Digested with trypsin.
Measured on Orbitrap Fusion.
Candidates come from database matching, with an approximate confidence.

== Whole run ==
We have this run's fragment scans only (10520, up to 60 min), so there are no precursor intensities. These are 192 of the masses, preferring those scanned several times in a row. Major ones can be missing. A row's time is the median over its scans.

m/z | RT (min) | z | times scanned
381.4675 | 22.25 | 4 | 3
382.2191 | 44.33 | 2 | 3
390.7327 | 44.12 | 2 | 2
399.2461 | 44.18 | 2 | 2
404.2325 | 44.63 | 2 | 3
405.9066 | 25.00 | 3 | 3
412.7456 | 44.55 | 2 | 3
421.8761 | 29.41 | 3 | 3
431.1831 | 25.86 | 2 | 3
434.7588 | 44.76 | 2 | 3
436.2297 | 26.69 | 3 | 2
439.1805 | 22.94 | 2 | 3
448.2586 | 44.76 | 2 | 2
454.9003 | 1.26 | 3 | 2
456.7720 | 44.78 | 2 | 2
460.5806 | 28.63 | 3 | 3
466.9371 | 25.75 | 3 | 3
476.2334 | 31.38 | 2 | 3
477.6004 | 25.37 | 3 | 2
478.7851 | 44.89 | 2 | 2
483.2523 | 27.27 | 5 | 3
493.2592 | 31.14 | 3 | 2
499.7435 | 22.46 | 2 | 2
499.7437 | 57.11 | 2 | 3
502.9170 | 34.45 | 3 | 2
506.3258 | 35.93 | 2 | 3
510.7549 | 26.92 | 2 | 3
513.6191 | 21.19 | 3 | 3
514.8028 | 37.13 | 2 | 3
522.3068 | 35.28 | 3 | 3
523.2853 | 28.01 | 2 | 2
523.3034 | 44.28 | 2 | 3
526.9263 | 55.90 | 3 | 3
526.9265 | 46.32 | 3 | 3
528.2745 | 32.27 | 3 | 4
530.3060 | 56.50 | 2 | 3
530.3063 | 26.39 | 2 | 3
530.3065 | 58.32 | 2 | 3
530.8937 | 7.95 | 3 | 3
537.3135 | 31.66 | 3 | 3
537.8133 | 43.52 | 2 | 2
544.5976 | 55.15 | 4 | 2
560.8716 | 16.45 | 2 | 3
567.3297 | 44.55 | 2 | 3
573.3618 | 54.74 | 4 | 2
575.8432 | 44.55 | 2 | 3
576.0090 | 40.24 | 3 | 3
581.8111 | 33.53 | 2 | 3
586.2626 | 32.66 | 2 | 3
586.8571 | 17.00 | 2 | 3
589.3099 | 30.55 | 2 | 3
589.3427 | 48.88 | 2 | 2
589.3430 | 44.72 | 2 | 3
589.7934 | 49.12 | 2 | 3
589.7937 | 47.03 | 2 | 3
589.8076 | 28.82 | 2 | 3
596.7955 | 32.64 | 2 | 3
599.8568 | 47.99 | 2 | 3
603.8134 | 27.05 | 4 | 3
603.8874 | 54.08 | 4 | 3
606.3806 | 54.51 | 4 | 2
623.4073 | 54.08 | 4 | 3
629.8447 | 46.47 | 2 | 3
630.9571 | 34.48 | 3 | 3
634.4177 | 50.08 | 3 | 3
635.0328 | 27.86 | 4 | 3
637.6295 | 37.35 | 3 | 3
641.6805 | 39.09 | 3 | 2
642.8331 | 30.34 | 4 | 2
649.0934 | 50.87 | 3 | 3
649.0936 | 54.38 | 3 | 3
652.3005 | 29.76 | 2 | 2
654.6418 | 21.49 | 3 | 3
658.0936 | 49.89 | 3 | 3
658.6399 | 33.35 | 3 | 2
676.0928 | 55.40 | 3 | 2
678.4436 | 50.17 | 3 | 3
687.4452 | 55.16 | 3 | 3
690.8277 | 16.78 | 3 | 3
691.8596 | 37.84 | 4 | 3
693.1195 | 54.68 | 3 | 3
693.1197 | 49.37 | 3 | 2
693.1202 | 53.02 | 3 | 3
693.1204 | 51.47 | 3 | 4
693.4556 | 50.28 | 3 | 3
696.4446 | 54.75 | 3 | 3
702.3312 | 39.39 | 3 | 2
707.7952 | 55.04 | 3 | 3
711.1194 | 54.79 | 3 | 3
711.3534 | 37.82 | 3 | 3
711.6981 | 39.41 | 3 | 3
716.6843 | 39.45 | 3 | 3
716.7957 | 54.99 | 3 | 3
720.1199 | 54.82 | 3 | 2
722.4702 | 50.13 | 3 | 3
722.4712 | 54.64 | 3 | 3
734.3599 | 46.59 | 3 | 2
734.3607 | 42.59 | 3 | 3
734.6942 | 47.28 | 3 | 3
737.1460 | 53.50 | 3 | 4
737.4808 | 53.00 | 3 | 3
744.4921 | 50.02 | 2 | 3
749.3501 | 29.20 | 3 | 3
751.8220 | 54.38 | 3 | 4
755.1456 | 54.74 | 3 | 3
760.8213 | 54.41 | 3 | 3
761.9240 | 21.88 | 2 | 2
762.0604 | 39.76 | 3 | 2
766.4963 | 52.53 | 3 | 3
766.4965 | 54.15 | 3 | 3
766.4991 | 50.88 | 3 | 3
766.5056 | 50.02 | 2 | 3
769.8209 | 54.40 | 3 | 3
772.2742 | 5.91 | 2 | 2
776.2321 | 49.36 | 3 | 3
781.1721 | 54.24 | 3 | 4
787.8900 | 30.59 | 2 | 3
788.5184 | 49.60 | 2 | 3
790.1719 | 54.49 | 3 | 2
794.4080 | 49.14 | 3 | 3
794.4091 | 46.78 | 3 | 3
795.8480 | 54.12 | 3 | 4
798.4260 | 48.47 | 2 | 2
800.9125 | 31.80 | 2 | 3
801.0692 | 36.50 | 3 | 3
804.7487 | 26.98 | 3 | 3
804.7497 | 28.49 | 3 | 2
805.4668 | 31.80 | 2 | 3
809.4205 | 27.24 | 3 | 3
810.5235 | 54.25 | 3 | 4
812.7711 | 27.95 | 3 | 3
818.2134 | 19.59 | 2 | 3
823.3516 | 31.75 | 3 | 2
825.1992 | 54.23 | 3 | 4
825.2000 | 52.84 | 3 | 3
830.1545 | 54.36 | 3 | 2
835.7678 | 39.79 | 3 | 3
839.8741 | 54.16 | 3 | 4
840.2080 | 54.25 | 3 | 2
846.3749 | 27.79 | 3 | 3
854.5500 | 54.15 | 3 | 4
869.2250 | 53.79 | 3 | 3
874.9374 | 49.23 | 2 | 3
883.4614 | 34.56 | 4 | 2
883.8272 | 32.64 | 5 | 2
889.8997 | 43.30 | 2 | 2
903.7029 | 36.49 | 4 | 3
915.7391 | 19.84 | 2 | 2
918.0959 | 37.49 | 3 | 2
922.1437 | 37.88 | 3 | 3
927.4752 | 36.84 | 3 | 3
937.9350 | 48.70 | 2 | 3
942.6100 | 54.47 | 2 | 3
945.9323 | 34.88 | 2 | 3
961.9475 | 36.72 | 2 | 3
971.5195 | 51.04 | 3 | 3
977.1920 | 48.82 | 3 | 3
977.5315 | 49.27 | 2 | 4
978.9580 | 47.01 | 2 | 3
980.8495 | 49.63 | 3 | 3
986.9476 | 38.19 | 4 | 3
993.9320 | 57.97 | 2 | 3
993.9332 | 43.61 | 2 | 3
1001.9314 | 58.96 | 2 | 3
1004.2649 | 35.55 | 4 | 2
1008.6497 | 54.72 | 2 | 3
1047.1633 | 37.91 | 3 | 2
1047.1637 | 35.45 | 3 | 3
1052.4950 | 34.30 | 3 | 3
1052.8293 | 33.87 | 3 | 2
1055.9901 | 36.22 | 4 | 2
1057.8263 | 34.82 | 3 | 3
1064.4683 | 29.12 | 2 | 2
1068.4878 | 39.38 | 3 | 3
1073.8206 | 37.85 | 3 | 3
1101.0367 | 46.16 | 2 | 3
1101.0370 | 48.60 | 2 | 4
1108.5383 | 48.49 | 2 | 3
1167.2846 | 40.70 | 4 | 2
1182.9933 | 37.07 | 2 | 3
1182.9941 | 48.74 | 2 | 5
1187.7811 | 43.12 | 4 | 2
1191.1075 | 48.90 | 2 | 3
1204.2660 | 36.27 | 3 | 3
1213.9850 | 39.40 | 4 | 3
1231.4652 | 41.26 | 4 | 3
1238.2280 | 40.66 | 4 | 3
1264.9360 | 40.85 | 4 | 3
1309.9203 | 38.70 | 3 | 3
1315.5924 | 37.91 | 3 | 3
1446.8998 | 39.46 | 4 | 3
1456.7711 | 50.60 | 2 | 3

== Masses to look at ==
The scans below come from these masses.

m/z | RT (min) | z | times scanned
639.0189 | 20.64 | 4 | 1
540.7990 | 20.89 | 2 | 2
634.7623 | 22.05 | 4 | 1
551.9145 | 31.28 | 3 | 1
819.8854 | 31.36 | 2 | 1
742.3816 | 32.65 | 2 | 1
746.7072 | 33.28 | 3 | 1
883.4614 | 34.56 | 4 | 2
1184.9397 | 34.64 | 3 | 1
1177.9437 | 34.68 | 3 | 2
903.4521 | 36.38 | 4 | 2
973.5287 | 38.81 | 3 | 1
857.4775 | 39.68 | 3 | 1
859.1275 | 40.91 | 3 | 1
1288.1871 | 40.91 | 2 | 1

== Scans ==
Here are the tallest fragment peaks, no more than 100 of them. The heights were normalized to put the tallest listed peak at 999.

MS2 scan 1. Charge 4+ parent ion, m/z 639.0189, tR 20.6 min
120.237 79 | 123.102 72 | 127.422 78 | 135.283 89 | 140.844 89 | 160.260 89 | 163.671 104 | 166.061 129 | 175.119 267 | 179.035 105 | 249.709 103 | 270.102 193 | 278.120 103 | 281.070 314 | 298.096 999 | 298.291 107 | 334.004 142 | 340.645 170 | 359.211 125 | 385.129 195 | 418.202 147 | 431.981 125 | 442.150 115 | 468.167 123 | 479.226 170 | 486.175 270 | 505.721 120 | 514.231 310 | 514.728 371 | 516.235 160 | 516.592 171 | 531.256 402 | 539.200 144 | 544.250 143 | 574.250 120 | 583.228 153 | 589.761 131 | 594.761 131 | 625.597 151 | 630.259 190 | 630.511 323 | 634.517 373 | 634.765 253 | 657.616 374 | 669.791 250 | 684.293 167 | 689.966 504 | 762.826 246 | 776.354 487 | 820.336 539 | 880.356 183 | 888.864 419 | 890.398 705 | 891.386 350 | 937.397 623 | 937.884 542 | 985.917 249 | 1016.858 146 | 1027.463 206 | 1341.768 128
What it could be: {"C[Carbamidomethyl]HSTPPPHDADSSHHNGTAEQDR": "secure, 99%"}
Peaks accounted for: 175.12: y1 | 418.20: y3 | 776.35: y7 | 890.40: y8 | 1027.46: y9 | 514.23: y9(2+) | 669.79: y12(2+) | 762.83: y14(2+) | 820.34: y15(2+) | 888.86: y16(2+) | 937.40: y17(2+) | 985.92: y18(2+) | 657.62: y18(3+) | 689.97: y19(3+) | 298.10: b2 | 385.13: b3 | 486.18: b4 | 583.23: b5 | 340.65: b6(2+) | 505.72: y9-NH3(2+) | 574.25: y10-NH3(2+) | 468.17: b4-H2O | 880.36: b16-H2O(2+) | 270.10: a2 | 634.52: precursor-H2O(4+) | 634.77: precursor-NH3(4+) | 544.25: int PPPHD | 514.73: y9(2+) 13C

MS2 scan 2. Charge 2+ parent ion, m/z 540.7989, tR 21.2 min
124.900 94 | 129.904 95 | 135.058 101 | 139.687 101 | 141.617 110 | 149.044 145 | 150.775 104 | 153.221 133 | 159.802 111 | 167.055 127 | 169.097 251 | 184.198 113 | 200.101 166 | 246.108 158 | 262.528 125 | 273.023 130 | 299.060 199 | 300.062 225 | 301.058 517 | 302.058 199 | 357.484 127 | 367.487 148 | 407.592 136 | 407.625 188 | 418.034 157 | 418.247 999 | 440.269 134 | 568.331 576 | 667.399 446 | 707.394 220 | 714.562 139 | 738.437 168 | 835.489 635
What it could be: {"SGTPAVGAHRK": "secure, 99%"}
Peaks accounted for: 440.27: y3 | 568.33: y5 | 667.40: y6 | 738.44: y7 | 835.49: y8 | 418.25: y8(2+) | 246.11: b3 | 169.10: int PA

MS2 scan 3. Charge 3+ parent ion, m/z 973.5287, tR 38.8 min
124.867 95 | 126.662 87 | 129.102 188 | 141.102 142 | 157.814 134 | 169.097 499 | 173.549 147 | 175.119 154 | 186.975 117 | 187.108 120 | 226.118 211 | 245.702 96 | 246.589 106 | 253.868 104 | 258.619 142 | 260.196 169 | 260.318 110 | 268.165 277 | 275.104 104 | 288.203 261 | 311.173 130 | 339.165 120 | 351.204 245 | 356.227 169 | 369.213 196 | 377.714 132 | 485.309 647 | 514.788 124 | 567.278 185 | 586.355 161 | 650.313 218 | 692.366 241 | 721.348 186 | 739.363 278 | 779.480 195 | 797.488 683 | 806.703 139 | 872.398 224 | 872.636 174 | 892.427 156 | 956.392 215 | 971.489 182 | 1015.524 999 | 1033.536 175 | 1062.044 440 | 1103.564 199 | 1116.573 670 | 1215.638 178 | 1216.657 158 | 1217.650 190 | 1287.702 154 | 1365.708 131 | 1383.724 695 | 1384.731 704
What it could be: {"NKLNLTLPPGSIDTAPAVTPSNMTPQLK": "probable, 90%"}
Peaks accounted for: 260.20: y2 | 485.31: y4 | 586.36: y5 | 1015.52: y9 | 1116.57: y10 | 1215.64: y11 | 1383.72: y13 | 692.37: y13(2+) | 356.23: b3 | 797.49: b7 | 1217.65: b24(2+) | 129.10: y1-H2O | 1365.71: y13-H2O | 226.12: b2-NH3 | 779.48: b7-H2O | 141.10: int AP-CO | 169.10: int AP | 268.17: int PAV | 339.17: int PPGS | 369.21: int PAVT | 567.28: int PPGSID | 1384.73: y13 13C

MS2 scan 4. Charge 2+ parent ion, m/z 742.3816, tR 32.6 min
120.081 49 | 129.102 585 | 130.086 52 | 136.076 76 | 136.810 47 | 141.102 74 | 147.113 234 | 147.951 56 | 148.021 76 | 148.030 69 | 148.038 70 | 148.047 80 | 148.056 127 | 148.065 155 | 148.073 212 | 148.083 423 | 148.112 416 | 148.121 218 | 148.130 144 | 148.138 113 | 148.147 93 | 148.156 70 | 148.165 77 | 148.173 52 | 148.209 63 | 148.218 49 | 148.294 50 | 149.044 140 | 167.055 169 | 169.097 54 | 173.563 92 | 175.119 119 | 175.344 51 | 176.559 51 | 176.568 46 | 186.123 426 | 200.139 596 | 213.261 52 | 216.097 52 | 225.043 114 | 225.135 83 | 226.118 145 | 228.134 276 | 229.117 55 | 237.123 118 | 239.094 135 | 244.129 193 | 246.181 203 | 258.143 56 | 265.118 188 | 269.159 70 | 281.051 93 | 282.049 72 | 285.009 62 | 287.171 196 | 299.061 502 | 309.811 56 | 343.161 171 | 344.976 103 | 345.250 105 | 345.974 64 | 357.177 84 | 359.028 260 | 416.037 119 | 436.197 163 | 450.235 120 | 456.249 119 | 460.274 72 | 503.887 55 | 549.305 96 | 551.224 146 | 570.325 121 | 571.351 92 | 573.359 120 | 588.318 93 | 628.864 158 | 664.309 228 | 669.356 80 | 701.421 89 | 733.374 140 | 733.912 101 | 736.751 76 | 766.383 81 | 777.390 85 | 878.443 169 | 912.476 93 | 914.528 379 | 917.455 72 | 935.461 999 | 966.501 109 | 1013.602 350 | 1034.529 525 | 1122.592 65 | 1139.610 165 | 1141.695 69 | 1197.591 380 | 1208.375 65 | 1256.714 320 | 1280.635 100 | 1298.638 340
What it could be: {"GKTYVGTLLDC[Carbamidomethyl]TR": "secure, 99%"}
Peaks accounted for: 175.12: y1 | 436.20: y3 | 551.22: y4 | 664.31: y5 | 777.39: y6 | 878.44: y7 | 935.46: y8 | 1034.53: y9 | 1197.59: y10 | 1298.64: y11 | 186.12: b2 | 287.17: b3 | 450.24: b4 | 549.31: b5 | 917.46: y8-H2O | 1280.64: y11-H2O | 169.10: b2-NH3 | 269.16: b3-H2O | 588.32: b6-H2O | 733.37: precursor-H2O(2+) | 258.14: int VGT | 136.08: imm Y

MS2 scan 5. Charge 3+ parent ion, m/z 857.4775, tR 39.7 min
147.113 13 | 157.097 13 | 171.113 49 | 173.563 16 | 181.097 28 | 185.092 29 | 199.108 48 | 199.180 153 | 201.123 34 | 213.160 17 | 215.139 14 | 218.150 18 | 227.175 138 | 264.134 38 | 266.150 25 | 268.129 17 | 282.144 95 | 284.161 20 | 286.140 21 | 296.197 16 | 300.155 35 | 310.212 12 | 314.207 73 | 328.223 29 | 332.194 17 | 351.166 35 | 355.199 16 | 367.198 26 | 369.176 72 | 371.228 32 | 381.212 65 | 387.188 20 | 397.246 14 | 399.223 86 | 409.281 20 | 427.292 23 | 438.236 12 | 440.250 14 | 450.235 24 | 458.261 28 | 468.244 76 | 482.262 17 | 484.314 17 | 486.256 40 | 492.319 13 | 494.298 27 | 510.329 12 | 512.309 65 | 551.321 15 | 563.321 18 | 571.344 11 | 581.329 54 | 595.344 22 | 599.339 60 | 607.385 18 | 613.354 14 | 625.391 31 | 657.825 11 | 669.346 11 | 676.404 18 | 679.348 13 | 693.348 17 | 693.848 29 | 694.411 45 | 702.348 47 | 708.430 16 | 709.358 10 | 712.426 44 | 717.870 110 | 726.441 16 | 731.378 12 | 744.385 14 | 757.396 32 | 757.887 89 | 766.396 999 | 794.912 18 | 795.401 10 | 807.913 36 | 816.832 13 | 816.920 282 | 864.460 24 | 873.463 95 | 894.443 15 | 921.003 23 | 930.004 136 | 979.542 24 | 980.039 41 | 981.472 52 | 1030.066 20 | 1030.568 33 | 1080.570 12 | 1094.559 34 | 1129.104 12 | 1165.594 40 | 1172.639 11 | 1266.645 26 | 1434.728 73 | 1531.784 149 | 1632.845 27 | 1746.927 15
What it could be: {"IISPTTVLLTPPATALSYRNENAK": "secure, 99%"}
Peaks accounted for: 147.11: y1 | 218.15: y2 | 332.19: y3 | 731.38: y6 | 894.44: y7 | 981.47: y8 | 1094.56: y9 | 1165.59: y10 | 1266.65: y11 | 669.35: y12(2+) | 1434.73: y13 | 717.87: y13(2+) | 1531.78: y14 | 766.40: y14(2+) | 1632.85: y15 | 816.92: y15(2+) | 873.46: y16(2+) | 930.00: y17(2+) | 979.54: y18(2+) | 1030.07: y19(2+) | 1129.10: y21(2+) | 1172.64: y22(2+) | 227.18: b2 | 314.21: b3 | 512.31: b5 | 613.35: b6 | 712.43: b7 | 201.12: y2-NH3 | 709.36: y13-NH3(2+) | 757.40: y14-H2O(2+) | 757.89: y14-NH3(2+) | 807.91: y15-H2O(2+) | 864.46: y16-H2O(2+) | 921.00: y17-H2O(2+) | 296.20: b3-H2O | 494.30: b5-H2O | 595.34: b6-H2O | 694.41: b7-H2O | 199.18: a2 | 484.31: a5 | 157.10: int SP-CO | 171.11: int PT-CO | 181.10: int PT-H2O | 185.09: int SP | 199.11: int PT | 213.16: int VL | 215.14: int LT | 266.15: int PPA | 268.13: int SPT-H2O | 282.14: int PTT-H2O | 286.14: int SPT | 300.16: int PTT | 310.21: int LLT-H2O | 328.22: int LLT | 367.20: int TPPA | 387.19: int SPTT | 399.22: int ISPT | 427.29: int TVLL | 438.24: int PPATA | 551.32: int PPATAL | 625.39: int PTTVLL | 980.04: y18(2+) 13C | 1030.57: y19(2+) 13C

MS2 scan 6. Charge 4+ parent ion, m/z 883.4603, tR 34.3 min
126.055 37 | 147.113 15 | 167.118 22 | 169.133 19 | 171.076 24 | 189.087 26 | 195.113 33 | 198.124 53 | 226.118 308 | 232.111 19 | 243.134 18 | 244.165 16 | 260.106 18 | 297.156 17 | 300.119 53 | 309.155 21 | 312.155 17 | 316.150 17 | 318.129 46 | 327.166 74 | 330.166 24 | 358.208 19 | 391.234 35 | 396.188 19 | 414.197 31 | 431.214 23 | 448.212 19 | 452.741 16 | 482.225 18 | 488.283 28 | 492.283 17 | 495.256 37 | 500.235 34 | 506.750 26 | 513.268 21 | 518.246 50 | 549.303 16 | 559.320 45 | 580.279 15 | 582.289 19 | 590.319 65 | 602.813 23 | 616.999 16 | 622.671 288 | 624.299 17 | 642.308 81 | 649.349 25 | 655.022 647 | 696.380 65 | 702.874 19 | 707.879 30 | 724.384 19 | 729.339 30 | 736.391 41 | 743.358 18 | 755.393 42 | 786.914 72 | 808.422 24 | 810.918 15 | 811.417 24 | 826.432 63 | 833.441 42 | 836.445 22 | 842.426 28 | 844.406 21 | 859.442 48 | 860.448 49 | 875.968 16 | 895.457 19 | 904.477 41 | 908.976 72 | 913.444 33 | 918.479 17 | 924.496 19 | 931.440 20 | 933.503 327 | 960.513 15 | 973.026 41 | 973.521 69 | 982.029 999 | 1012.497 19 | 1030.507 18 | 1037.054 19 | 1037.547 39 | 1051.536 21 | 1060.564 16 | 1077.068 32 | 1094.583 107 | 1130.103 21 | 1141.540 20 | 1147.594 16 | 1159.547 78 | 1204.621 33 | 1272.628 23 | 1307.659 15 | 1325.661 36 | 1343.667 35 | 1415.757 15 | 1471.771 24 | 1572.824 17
What it could be: {"TSELSPQTSVELAPQPPPVTGPIGSGVAHHANQVK": "secure, 99%"}
Peaks accounted for: 147.11: y1 | 488.28: y4 | 559.32: y5 | 696.38: y6 | 833.44: y7 | 904.48: y8 | 452.74: y8(2+) | 1060.56: y10 | 1147.59: y11 | 1204.62: y12 | 602.81: y12(2+) | 707.88: y14(2+) | 1471.77: y15 | 736.39: y15(2+) | 1572.82: y16 | 786.91: y16(2+) | 836.45: y17(2+) | 590.32: y18(3+) | 933.50: y19(2+) | 622.67: y19(3+) | 982.03: y20(2+) | 655.02: y20(3+) | 1094.58: y22(2+) | 1130.10: y23(2+) | 189.09: b2 | 318.13: b3 | 431.21: b4 | 518.25: b5 | 743.36: b7 | 844.41: b8 | 931.44: b9 | 1030.51: b10 | 1159.55: b11 | 1272.63: b12 | 1343.67: b13 | 875.97: y18-H2O(2+) | 924.50: y19-H2O(2+) | 973.03: y20-H2O(2+) | 973.52: y20-NH3(2+) | 1037.05: y21-H2O(2+) | 1037.55: y21-NH3(2+) | 171.08: b2-H2O | 300.12: b3-H2O | 500.24: b5-H2O | 1012.50: b10-H2O | 1141.54: b11-H2O | 1325.66: b13-H2O | 167.12: int PP-CO | 195.11: int PP | 198.12: int PQ-CO | 226.12: int PQ | 243.13: int EL | 297.16: int APQ | 309.16: int PQT-H2O | 312.16: int SEL-H2O | 316.15: int SVE | 327.17: int PQT | 330.17: int SEL | 391.23: int PPPV | 414.20: int SPQT | 492.28: int PPPVT | 513.27: int PQTSV | 549.30: int PPPVTG | 642.31: int PQTSVE

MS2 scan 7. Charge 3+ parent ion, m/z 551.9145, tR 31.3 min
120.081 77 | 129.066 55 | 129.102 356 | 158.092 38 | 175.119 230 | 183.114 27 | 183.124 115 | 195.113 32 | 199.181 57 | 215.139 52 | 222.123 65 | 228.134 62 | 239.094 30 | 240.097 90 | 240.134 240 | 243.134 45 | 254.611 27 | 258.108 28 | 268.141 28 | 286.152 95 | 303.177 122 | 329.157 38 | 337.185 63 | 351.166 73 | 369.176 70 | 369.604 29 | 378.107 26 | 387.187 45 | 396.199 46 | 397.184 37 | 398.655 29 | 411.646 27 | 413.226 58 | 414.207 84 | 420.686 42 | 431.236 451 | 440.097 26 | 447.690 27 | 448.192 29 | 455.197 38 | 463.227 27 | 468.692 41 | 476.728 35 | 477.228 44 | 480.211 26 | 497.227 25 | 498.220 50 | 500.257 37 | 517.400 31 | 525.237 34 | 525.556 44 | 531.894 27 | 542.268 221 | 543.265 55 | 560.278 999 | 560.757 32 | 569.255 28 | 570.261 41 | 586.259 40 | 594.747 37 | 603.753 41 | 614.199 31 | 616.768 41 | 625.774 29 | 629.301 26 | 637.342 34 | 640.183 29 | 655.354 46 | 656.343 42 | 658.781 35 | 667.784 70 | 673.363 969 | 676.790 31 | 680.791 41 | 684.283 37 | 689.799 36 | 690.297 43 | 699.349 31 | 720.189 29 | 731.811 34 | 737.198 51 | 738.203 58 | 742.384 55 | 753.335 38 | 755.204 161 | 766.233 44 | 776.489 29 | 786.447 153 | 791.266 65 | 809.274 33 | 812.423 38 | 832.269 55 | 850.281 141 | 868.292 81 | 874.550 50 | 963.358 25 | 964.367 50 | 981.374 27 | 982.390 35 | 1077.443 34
What it could be: {"EKEEADLLLEQQR + an iron(III) ion in place of three protons (+52.911 Da) (site open)": "probable, 90%"}
Peaks accounted for: 175.12: y1 | 303.18: y2 | 431.24: y3 | 560.28: y4 | 673.36: y5 | 337.19: y5(2+) | 786.45: y6 | 387.19: b3 | 755.20: b6 | 378.11: b6(2+) | 868.29: b7 | 981.37: b8 | 158.09: y1-NH3 | 286.15: y2-NH3 | 413.23: y3-H2O | 414.21: y3-NH3 | 542.27: y4-H2O | 655.35: y5-H2O | 656.34: y5-NH3 | 525.24: y8-H2O(2+) | 560.76: y9-H2O(2+) | 689.80: y11-H2O(2+) | 240.13: b2-H2O | 369.18: b3-H2O | 498.22: b4-H2O | 569.26: b5-H2O | 737.20: b6-H2O | 850.28: b7-H2O | 963.36: b8-H2O | 215.14: int LE-CO | 240.10: int EQ-H2O | 243.13: int LE | 258.11: int EQ | 690.30: y11-H2O(2+) 13C

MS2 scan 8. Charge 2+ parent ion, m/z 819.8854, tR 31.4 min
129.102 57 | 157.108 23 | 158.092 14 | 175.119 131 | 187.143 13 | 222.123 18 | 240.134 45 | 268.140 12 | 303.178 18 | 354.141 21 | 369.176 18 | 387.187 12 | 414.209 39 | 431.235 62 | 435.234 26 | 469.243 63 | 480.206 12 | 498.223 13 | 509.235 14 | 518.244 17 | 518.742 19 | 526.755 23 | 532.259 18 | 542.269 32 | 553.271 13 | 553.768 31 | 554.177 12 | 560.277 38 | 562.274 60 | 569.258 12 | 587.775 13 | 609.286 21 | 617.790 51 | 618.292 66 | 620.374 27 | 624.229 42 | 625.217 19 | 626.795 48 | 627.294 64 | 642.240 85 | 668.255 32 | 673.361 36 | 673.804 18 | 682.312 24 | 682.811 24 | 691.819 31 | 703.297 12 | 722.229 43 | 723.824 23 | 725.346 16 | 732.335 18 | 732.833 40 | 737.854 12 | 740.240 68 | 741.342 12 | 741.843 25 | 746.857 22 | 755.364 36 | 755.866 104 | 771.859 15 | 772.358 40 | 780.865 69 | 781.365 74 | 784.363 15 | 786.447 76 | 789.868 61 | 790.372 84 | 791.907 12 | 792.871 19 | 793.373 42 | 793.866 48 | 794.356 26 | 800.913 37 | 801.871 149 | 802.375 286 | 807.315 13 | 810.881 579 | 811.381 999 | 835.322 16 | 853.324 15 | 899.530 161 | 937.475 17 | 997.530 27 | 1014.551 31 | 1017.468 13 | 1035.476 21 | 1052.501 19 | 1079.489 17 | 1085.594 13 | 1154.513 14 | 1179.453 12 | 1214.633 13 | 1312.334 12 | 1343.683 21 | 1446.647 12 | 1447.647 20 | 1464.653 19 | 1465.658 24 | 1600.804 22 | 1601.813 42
Relative to scan 7, this peptide measures about 14.97 Da lighter. Shared peaks include scan 7's y1, y2, y3, y4, y5 and y6. Moved by the same mass: scan 7's b6 to 740.24, b7 to 853.32.
What it could be: {"EKEEADLLLEQQR and a calcium ion in place of two protons (+37.947 Da), position not fixed by the fragments": "probable, 90%"}
Peaks accounted for: 175.12: y1 | 303.18: y2 | 431.24: y3 | 560.28: y4 | 673.36: y5 | 786.45: y6 | 899.53: y7 | 1014.55: y8 | 1085.59: y9 | 1214.63: y10 | 1343.68: y11 | 554.18: b4 | 625.22: b5 | 740.24: b6 | 853.32: b7 | 1079.49: b9 | 1464.65: b12 | 732.83: b12(2+) | 157.11: y1-H2O | 158.09: y1-NH3 | 414.21: y3-NH3 | 542.27: y4-H2O | 997.53: y8-NH3 | 722.23: b6-H2O | 835.32: b7-H2O | 1446.65: b12-H2O | 723.82: b12-H2O(2+) | 810.88: precursor-H2O(2+) | 369.18: int KEE-H2O | 387.19: int KEE | 811.38: precursor-H2O(2+) 13C | 1447.65: b12-H2O 13C | 1465.66: b12 13C

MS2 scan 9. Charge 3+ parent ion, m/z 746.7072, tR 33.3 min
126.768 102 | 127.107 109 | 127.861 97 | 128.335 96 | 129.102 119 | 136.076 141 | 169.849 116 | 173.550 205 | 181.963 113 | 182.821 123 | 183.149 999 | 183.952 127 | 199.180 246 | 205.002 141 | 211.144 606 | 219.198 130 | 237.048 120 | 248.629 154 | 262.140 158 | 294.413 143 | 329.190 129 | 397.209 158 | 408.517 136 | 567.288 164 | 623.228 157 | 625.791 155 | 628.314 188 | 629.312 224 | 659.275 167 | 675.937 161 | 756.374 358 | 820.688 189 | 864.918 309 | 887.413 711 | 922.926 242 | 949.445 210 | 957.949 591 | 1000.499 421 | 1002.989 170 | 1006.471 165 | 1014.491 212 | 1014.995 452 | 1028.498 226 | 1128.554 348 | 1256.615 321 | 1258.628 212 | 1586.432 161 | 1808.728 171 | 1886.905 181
What it could be: {"LPLADTSFHQQIMQNQNPR": "secure, 99%"}
Peaks accounted for: 628.31: y5 | 756.37: y6 | 887.41: y7 | 1000.50: y8 | 1128.55: y9 | 1256.62: y10 | 864.92: y14(2+) | 957.95: y16(2+) | 1014.49: y17(2+) | 211.14: b2 | 183.15: a2 | 397.21: int PLAD | 1015.00: y17(2+) 13C

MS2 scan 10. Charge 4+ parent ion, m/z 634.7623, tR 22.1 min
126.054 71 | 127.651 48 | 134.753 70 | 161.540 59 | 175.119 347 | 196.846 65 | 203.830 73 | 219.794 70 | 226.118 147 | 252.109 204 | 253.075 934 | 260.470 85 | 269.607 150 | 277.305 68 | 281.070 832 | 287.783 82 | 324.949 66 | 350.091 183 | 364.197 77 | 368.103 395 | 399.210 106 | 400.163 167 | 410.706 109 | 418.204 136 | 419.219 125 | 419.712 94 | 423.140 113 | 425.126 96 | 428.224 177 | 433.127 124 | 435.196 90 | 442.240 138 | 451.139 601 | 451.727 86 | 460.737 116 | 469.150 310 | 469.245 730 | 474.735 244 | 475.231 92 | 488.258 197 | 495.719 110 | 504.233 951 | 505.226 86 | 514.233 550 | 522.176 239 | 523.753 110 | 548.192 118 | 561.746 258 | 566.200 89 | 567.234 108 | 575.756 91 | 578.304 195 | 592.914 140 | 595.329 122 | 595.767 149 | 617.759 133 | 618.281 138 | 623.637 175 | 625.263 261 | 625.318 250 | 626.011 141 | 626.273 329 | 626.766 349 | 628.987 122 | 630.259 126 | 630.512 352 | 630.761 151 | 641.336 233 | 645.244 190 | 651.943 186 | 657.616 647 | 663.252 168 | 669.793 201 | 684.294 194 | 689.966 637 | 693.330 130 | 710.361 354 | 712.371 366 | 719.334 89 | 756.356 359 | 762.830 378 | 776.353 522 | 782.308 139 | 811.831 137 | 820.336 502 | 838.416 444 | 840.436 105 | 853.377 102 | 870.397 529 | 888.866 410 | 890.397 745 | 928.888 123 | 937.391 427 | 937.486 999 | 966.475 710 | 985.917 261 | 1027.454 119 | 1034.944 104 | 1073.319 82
Relative to scan 1, the neutral mass is about 17.03 Da lighter. Shared peaks include that scan's y12(2+), y14(2+), y15(2+), y16(2+), y17(2+), y18(2+), y18(3+) and y19(3+). Moved by the same mass: scan 1's b2 to 281.07, b3 to 368.10, b4 to 469.15, b5 to 566.20.
What it could be: {"C[Pyro-carbamidomethyl]HSTPPPHDADSSHHNGTAEQDR": "favoured, 75%"}
Peaks accounted for: 175.12: y1 | 418.20: y3 | 618.28: y5 | 719.33: y6 | 776.35: y7 | 890.40: y8 | 1027.45: y9 | 514.23: y9(2+) | 626.27: y11(2+) | 669.79: y12(2+) | 762.83: y14(2+) | 820.34: y15(2+) | 888.87: y16(2+) | 592.91: y16(3+) | 937.39: y17(2+) | 625.26: y17(3+) | 985.92: y18(2+) | 657.62: y18(3+) | 689.97: y19(3+) | 281.07: b2 | 368.10: b3 | 469.15: b4 | 566.20: b5 | 663.25: b6 | 505.23: y9-H2O(2+) | 617.76: y11-NH3(2+) | 811.83: y15-NH3(2+) | 928.89: y17-NH3(2+) | 350.09: b3-H2O | 451.14: b4-H2O | 548.19: b5-H2O | 645.24: b6-H2O | 253.08: a2 | 630.26: precursor-H2O(4+) | 630.51: precursor-NH3(4+) | 252.11: int HN | 630.76: precursor-NH3(4+) 13C

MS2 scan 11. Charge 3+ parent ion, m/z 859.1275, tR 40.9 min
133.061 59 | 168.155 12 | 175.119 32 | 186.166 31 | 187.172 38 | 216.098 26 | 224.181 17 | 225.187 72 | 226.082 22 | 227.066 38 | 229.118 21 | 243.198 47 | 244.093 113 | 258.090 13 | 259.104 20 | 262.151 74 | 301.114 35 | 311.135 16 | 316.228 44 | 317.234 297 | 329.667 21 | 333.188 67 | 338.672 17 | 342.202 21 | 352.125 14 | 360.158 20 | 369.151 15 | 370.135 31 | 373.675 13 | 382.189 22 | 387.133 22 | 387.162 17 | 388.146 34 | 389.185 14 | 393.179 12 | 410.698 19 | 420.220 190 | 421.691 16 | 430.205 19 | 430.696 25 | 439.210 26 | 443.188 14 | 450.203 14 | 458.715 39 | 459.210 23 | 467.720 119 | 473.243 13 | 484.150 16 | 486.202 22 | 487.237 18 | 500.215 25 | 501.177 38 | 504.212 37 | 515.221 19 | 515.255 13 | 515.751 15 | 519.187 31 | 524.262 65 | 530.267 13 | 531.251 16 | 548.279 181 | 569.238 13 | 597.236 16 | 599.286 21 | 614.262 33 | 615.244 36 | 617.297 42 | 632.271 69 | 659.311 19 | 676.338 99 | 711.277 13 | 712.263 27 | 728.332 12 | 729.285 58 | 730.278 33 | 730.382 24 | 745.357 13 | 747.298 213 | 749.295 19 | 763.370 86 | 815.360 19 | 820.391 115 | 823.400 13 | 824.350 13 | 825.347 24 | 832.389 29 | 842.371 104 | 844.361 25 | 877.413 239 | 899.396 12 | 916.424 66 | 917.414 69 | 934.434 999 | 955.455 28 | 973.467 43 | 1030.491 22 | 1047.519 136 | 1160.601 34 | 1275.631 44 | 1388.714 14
What it could be: {"M[Oxidation]ARTAIC[Carbamidomethyl]NLILGNPPSKVYGNIR with an M+1 precursor": "uncertain, 40%"}
Peaks accounted for: 175.12: y1 | 820.39: b7 | 410.70: b7(2+) | 934.43: b8 | 467.72: b8(2+) | 1047.52: b9 | 524.26: b9(2+) | 1160.60: b10 | 459.21: b4-NH3 | 916.42: b8-H2O | 917.41: b8-NH3 | 458.72: b8-H2O(2+) | 1030.49: b9-NH3 | 515.26: b9-H2O(2+) | 515.75: b9-NH3(2+)

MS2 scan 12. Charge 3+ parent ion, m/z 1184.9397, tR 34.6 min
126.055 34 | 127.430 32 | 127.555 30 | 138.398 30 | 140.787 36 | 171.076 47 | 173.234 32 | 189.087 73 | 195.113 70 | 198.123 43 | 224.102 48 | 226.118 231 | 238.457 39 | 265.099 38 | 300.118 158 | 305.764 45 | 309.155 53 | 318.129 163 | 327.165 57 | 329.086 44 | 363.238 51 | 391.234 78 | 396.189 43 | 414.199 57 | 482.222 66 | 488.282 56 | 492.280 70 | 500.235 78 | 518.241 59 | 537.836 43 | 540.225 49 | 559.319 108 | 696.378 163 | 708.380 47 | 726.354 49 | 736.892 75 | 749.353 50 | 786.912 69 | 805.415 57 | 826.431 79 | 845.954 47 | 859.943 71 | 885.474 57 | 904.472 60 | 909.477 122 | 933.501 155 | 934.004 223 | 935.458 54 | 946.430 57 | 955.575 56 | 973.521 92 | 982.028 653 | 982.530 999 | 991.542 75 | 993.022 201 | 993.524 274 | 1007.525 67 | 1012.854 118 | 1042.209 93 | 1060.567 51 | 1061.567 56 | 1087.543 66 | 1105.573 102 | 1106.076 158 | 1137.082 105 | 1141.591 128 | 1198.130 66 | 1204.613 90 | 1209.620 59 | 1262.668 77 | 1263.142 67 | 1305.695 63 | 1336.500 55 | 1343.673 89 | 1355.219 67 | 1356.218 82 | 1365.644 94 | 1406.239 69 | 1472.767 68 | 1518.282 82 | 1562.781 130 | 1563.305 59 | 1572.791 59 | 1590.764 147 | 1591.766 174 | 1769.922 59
What it could be: {"TSELSPQTSVELAPQPPPVTGPIGSGVAHHANQVK with a sodium ion in place of a proton (+21.982 Da); the site is not settled": "uncertain, 40%"}
Peaks accounted for: 488.28: y4 | 559.32: y5 | 696.38: y6 | 904.47: y8 | 1060.57: y10 | 1204.61: y12 | 786.91: y16(2+) | 933.50: y19(2+) | 982.03: y20(2+) | 1355.22: y27(2+) | 1518.28: y30(2+) | 189.09: b2 | 318.13: b3 | 518.24: b5 | 1365.64: b13 | 1590.76: b15 | 973.52: y20-NH3(2+) | 171.08: b2-H2O | 300.12: b3-H2O | 500.24: b5-H2O | 309.16: int PQT-H2O | 327.17: int PQT | 391.23: int PPPV | 414.20: int SPQT | 492.28: int PPPVT | 934.00: y19(2+) 13C | 982.53: y20(2+) 13C | 1061.57: y10 13C | 1591.77: b15 13C

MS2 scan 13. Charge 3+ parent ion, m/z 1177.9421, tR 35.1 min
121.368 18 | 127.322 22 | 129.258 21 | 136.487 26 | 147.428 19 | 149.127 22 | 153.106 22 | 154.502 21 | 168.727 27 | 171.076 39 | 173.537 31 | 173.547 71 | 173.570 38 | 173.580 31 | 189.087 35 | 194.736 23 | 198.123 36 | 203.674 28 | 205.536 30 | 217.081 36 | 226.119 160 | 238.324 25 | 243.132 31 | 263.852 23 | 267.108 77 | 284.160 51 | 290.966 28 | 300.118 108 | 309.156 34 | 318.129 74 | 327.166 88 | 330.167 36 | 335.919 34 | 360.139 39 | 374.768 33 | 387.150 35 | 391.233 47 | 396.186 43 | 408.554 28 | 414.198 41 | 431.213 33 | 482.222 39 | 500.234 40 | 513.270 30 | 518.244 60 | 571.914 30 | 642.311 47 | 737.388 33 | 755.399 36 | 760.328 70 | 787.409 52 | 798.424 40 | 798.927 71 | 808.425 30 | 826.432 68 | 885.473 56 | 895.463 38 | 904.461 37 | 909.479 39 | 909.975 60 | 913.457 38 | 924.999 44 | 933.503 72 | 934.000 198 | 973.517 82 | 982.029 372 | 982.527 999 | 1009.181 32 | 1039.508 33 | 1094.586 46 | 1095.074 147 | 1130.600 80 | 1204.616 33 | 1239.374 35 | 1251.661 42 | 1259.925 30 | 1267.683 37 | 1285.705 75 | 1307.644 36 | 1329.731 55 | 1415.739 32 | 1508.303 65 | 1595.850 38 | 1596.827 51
What it could be: unassigned

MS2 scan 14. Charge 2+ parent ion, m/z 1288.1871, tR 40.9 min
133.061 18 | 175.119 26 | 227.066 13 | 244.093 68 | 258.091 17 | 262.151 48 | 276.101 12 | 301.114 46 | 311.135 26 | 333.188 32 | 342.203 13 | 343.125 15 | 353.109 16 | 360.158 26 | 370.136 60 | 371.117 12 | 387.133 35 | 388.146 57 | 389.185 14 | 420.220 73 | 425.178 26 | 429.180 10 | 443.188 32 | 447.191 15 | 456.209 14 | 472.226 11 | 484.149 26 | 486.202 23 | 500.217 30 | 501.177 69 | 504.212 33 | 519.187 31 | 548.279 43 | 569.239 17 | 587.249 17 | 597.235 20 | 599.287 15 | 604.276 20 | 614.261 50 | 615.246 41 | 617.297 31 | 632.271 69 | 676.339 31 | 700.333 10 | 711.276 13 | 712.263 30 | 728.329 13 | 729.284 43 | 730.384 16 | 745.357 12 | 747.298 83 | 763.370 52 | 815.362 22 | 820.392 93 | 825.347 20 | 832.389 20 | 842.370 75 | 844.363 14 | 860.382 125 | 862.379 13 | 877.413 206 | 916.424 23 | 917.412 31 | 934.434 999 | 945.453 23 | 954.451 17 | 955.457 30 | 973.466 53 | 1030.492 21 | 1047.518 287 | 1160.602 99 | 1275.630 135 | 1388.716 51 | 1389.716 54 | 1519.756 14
What it could be: {"M[Oxidation]ARTAIC[Carbamidomethyl]NLILGNPPSKVYGNIR with an M+1 precursor": "uncertain, 60%"}
Peaks accounted for: 175.12: y1 | 820.39: b7 | 934.43: b8 | 1047.52: b9 | 1160.60: b10 | 916.42: b8-H2O | 917.41: b8-NH3 | 1030.49: b9-NH3

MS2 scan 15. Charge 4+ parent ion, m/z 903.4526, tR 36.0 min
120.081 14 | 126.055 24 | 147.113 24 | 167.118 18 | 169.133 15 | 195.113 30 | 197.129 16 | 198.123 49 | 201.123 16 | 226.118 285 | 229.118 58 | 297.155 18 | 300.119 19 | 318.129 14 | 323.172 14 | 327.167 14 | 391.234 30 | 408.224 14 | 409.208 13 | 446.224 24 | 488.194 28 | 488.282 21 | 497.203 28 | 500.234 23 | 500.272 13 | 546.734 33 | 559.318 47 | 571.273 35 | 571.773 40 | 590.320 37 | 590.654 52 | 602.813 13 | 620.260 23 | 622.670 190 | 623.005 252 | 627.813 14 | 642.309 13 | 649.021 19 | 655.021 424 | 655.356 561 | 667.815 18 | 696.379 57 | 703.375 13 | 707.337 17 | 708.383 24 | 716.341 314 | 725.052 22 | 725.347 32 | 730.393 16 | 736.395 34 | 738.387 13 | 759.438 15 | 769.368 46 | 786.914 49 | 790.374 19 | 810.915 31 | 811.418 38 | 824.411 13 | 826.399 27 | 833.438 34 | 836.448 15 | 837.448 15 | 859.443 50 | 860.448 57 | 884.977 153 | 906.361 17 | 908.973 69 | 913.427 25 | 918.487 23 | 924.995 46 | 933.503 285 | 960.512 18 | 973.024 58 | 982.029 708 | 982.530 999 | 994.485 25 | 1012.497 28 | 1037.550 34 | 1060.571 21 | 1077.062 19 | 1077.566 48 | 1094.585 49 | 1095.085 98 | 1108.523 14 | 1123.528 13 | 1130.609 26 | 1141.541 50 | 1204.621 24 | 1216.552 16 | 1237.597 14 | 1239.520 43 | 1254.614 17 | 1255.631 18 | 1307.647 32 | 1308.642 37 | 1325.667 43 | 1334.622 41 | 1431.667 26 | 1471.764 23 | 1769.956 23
Against scan 6, this peptide measures about 79.97 Da heavier. The peaks in common include that scan's y16(2+), y17(2+), y18(3+), y19(2+), y19(3+), y20(2+), y20(3+) and y22(2+). Shifted by that mass: that scan's b11 to 1239.52.
What it could be: {"TSELS[Phospho]PQTSVELAPQPPPVTGPIGSGVAHHANQVK": "probable, 90%"}
Peaks accounted for: 147.11: y1 | 488.28: y4 | 559.32: y5 | 696.38: y6 | 833.44: y7 | 1060.57: y10 | 1204.62: y12 | 602.81: y12(2+) | 1471.76: y15 | 736.40: y15(2+) | 786.91: y16(2+) | 836.45: y17(2+) | 884.98: y18(2+) | 590.32: y18(3+) | 933.50: y19(2+) | 622.67: y19(3+) | 982.03: y20(2+) | 655.02: y20(3+) | 1094.59: y22(2+) | 318.13: b3 | 1239.52: b11 | 925.00: y19-NH3(2+) | 973.02: y20-H2O(2+) | 1037.55: y21-NH3(2+) | 300.12: b3-H2O | 500.23: b5-H3PO4 | 725.35: b7-H3PO4 | 826.40: b8-H3PO4 | 906.36: b8-H2O | 913.43: b9-H3PO4 | 1012.50: b10-H3PO4 | 1141.54: b11-H3PO4 | 1254.61: b12-H3PO4 | 1325.67: b13-H3PO4 | 297.16: int APQ | 323.17: int PQP | 327.17: int PQT | 391.23: int PPPV | 642.31: int PQTSVE | 590.65: y18(3+) 13C | 623.01: y19(3+) 13C | 655.36: y20(3+) 13C | 982.53: y20(2+) 13C | 1095.09: y22(2+) 13C

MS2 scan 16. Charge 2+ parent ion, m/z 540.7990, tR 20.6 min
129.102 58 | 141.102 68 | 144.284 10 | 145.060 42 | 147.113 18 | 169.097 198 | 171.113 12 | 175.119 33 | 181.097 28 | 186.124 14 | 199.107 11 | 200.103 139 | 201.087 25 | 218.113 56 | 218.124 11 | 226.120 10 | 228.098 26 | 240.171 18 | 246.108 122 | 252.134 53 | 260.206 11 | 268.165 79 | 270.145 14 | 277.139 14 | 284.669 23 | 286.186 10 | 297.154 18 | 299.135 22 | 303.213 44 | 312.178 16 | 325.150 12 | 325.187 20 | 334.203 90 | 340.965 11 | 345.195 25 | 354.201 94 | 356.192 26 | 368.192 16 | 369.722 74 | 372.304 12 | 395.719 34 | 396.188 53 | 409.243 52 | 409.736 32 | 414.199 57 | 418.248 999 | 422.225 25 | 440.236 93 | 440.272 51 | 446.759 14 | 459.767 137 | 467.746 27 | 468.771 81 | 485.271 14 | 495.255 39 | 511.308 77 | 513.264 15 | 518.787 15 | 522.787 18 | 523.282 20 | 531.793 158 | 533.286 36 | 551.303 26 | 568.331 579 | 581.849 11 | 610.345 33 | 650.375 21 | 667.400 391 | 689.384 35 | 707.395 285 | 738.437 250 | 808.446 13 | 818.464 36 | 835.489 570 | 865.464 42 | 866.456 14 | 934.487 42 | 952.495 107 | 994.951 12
The same precursor as scan 2. The peaks in common include that scan's b3, y3, y5, y6, y7, y8 and y8(2+).
What it could be: {"SGTPAVGAHRK": "secure, 99%"}
Peaks accounted for: 147.11: y1 | 303.21: y2 | 440.27: y3 | 511.31: y4 | 568.33: y5 | 284.67: y5(2+) | 667.40: y6 | 334.20: y6(2+) | 738.44: y7 | 369.72: y7(2+) | 835.49: y8 | 418.25: y8(2+) | 468.77: y9(2+) | 145.06: b2 | 246.11: b3 | 414.20: b5 | 513.26: b6 | 934.49: b10 | 467.75: b10(2+) | 129.10: y1-H2O | 286.19: y2-NH3 | 551.30: y5-NH3 | 650.38: y6-NH3 | 818.46: y8-NH3 | 409.74: y8-NH3(2+) | 459.77: y9-H2O(2+) | 228.10: b3-H2O | 325.15: b4-H2O | 396.19: b5-H2O | 495.26: b6-H2O | 218.11: a3 | 485.27: a6 | 531.79: precursor-H2O(2+) | 141.10: int PA-CO | 169.10: int PA | 171.11: int AV | 181.10: int TP-H2O | 199.11: int TP | 252.13: int TPA-H2O | 268.17: int PAV | 270.15: int TPA | 325.19: int PAVG | 422.23: int GAHR | 533.29: int PAVGAH

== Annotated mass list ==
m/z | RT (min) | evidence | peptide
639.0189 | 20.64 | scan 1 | C[Carbamidomethyl]HSTPPPHDADSSHHNGTAEQDR
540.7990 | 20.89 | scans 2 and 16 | SGTPAVGAHRK
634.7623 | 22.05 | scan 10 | C[Pyro-carbamidomethyl]HSTPPPHDADSSHHNGTAEQDR (uncertain)
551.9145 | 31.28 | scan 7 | EKEEADLLLEQQR and an iron(III) ion in place of three protons (+52.911 Da), position not fixed by the fragments
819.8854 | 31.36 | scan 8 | EKEEADLLLEQQR, carrying a calcium ion in place of two protons (+37.947 Da) at an undetermined site
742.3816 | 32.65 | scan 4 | GKTYVGTLLDC[Carbamidomethyl]TR
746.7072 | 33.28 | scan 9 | LPLADTSFHQQIMQNQNPR
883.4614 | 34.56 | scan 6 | TSELSPQTSVELAPQPPPVTGPIGSGVAHHANQVK
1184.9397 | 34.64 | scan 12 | TSELSPQTSVELAPQPPPVTGPIGSGVAHHANQVK with a sodium ion in place of a proton (+21.982 Da); the site is not settled (only a guess)
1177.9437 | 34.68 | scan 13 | no label
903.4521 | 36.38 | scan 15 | TSELS[Phospho]PQTSVELAPQPPPVTGPIGSGVAHHANQVK
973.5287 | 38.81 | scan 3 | NKLNLTLPPGSIDTAPAVTPSNMTPQLK
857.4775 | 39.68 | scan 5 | IISPTTVLLTPPATALSYRNENAK
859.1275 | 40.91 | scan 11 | M[Oxidation]ARTAIC[Carbamidomethyl]NLILGNPPSKVYGNIR with an M+1 precursor (only a guess)
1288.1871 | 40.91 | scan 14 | M[Oxidation]ARTAIC[Carbamidomethyl]NLILGNPPSKVYGNIR with an M+1 precursor (uncertain)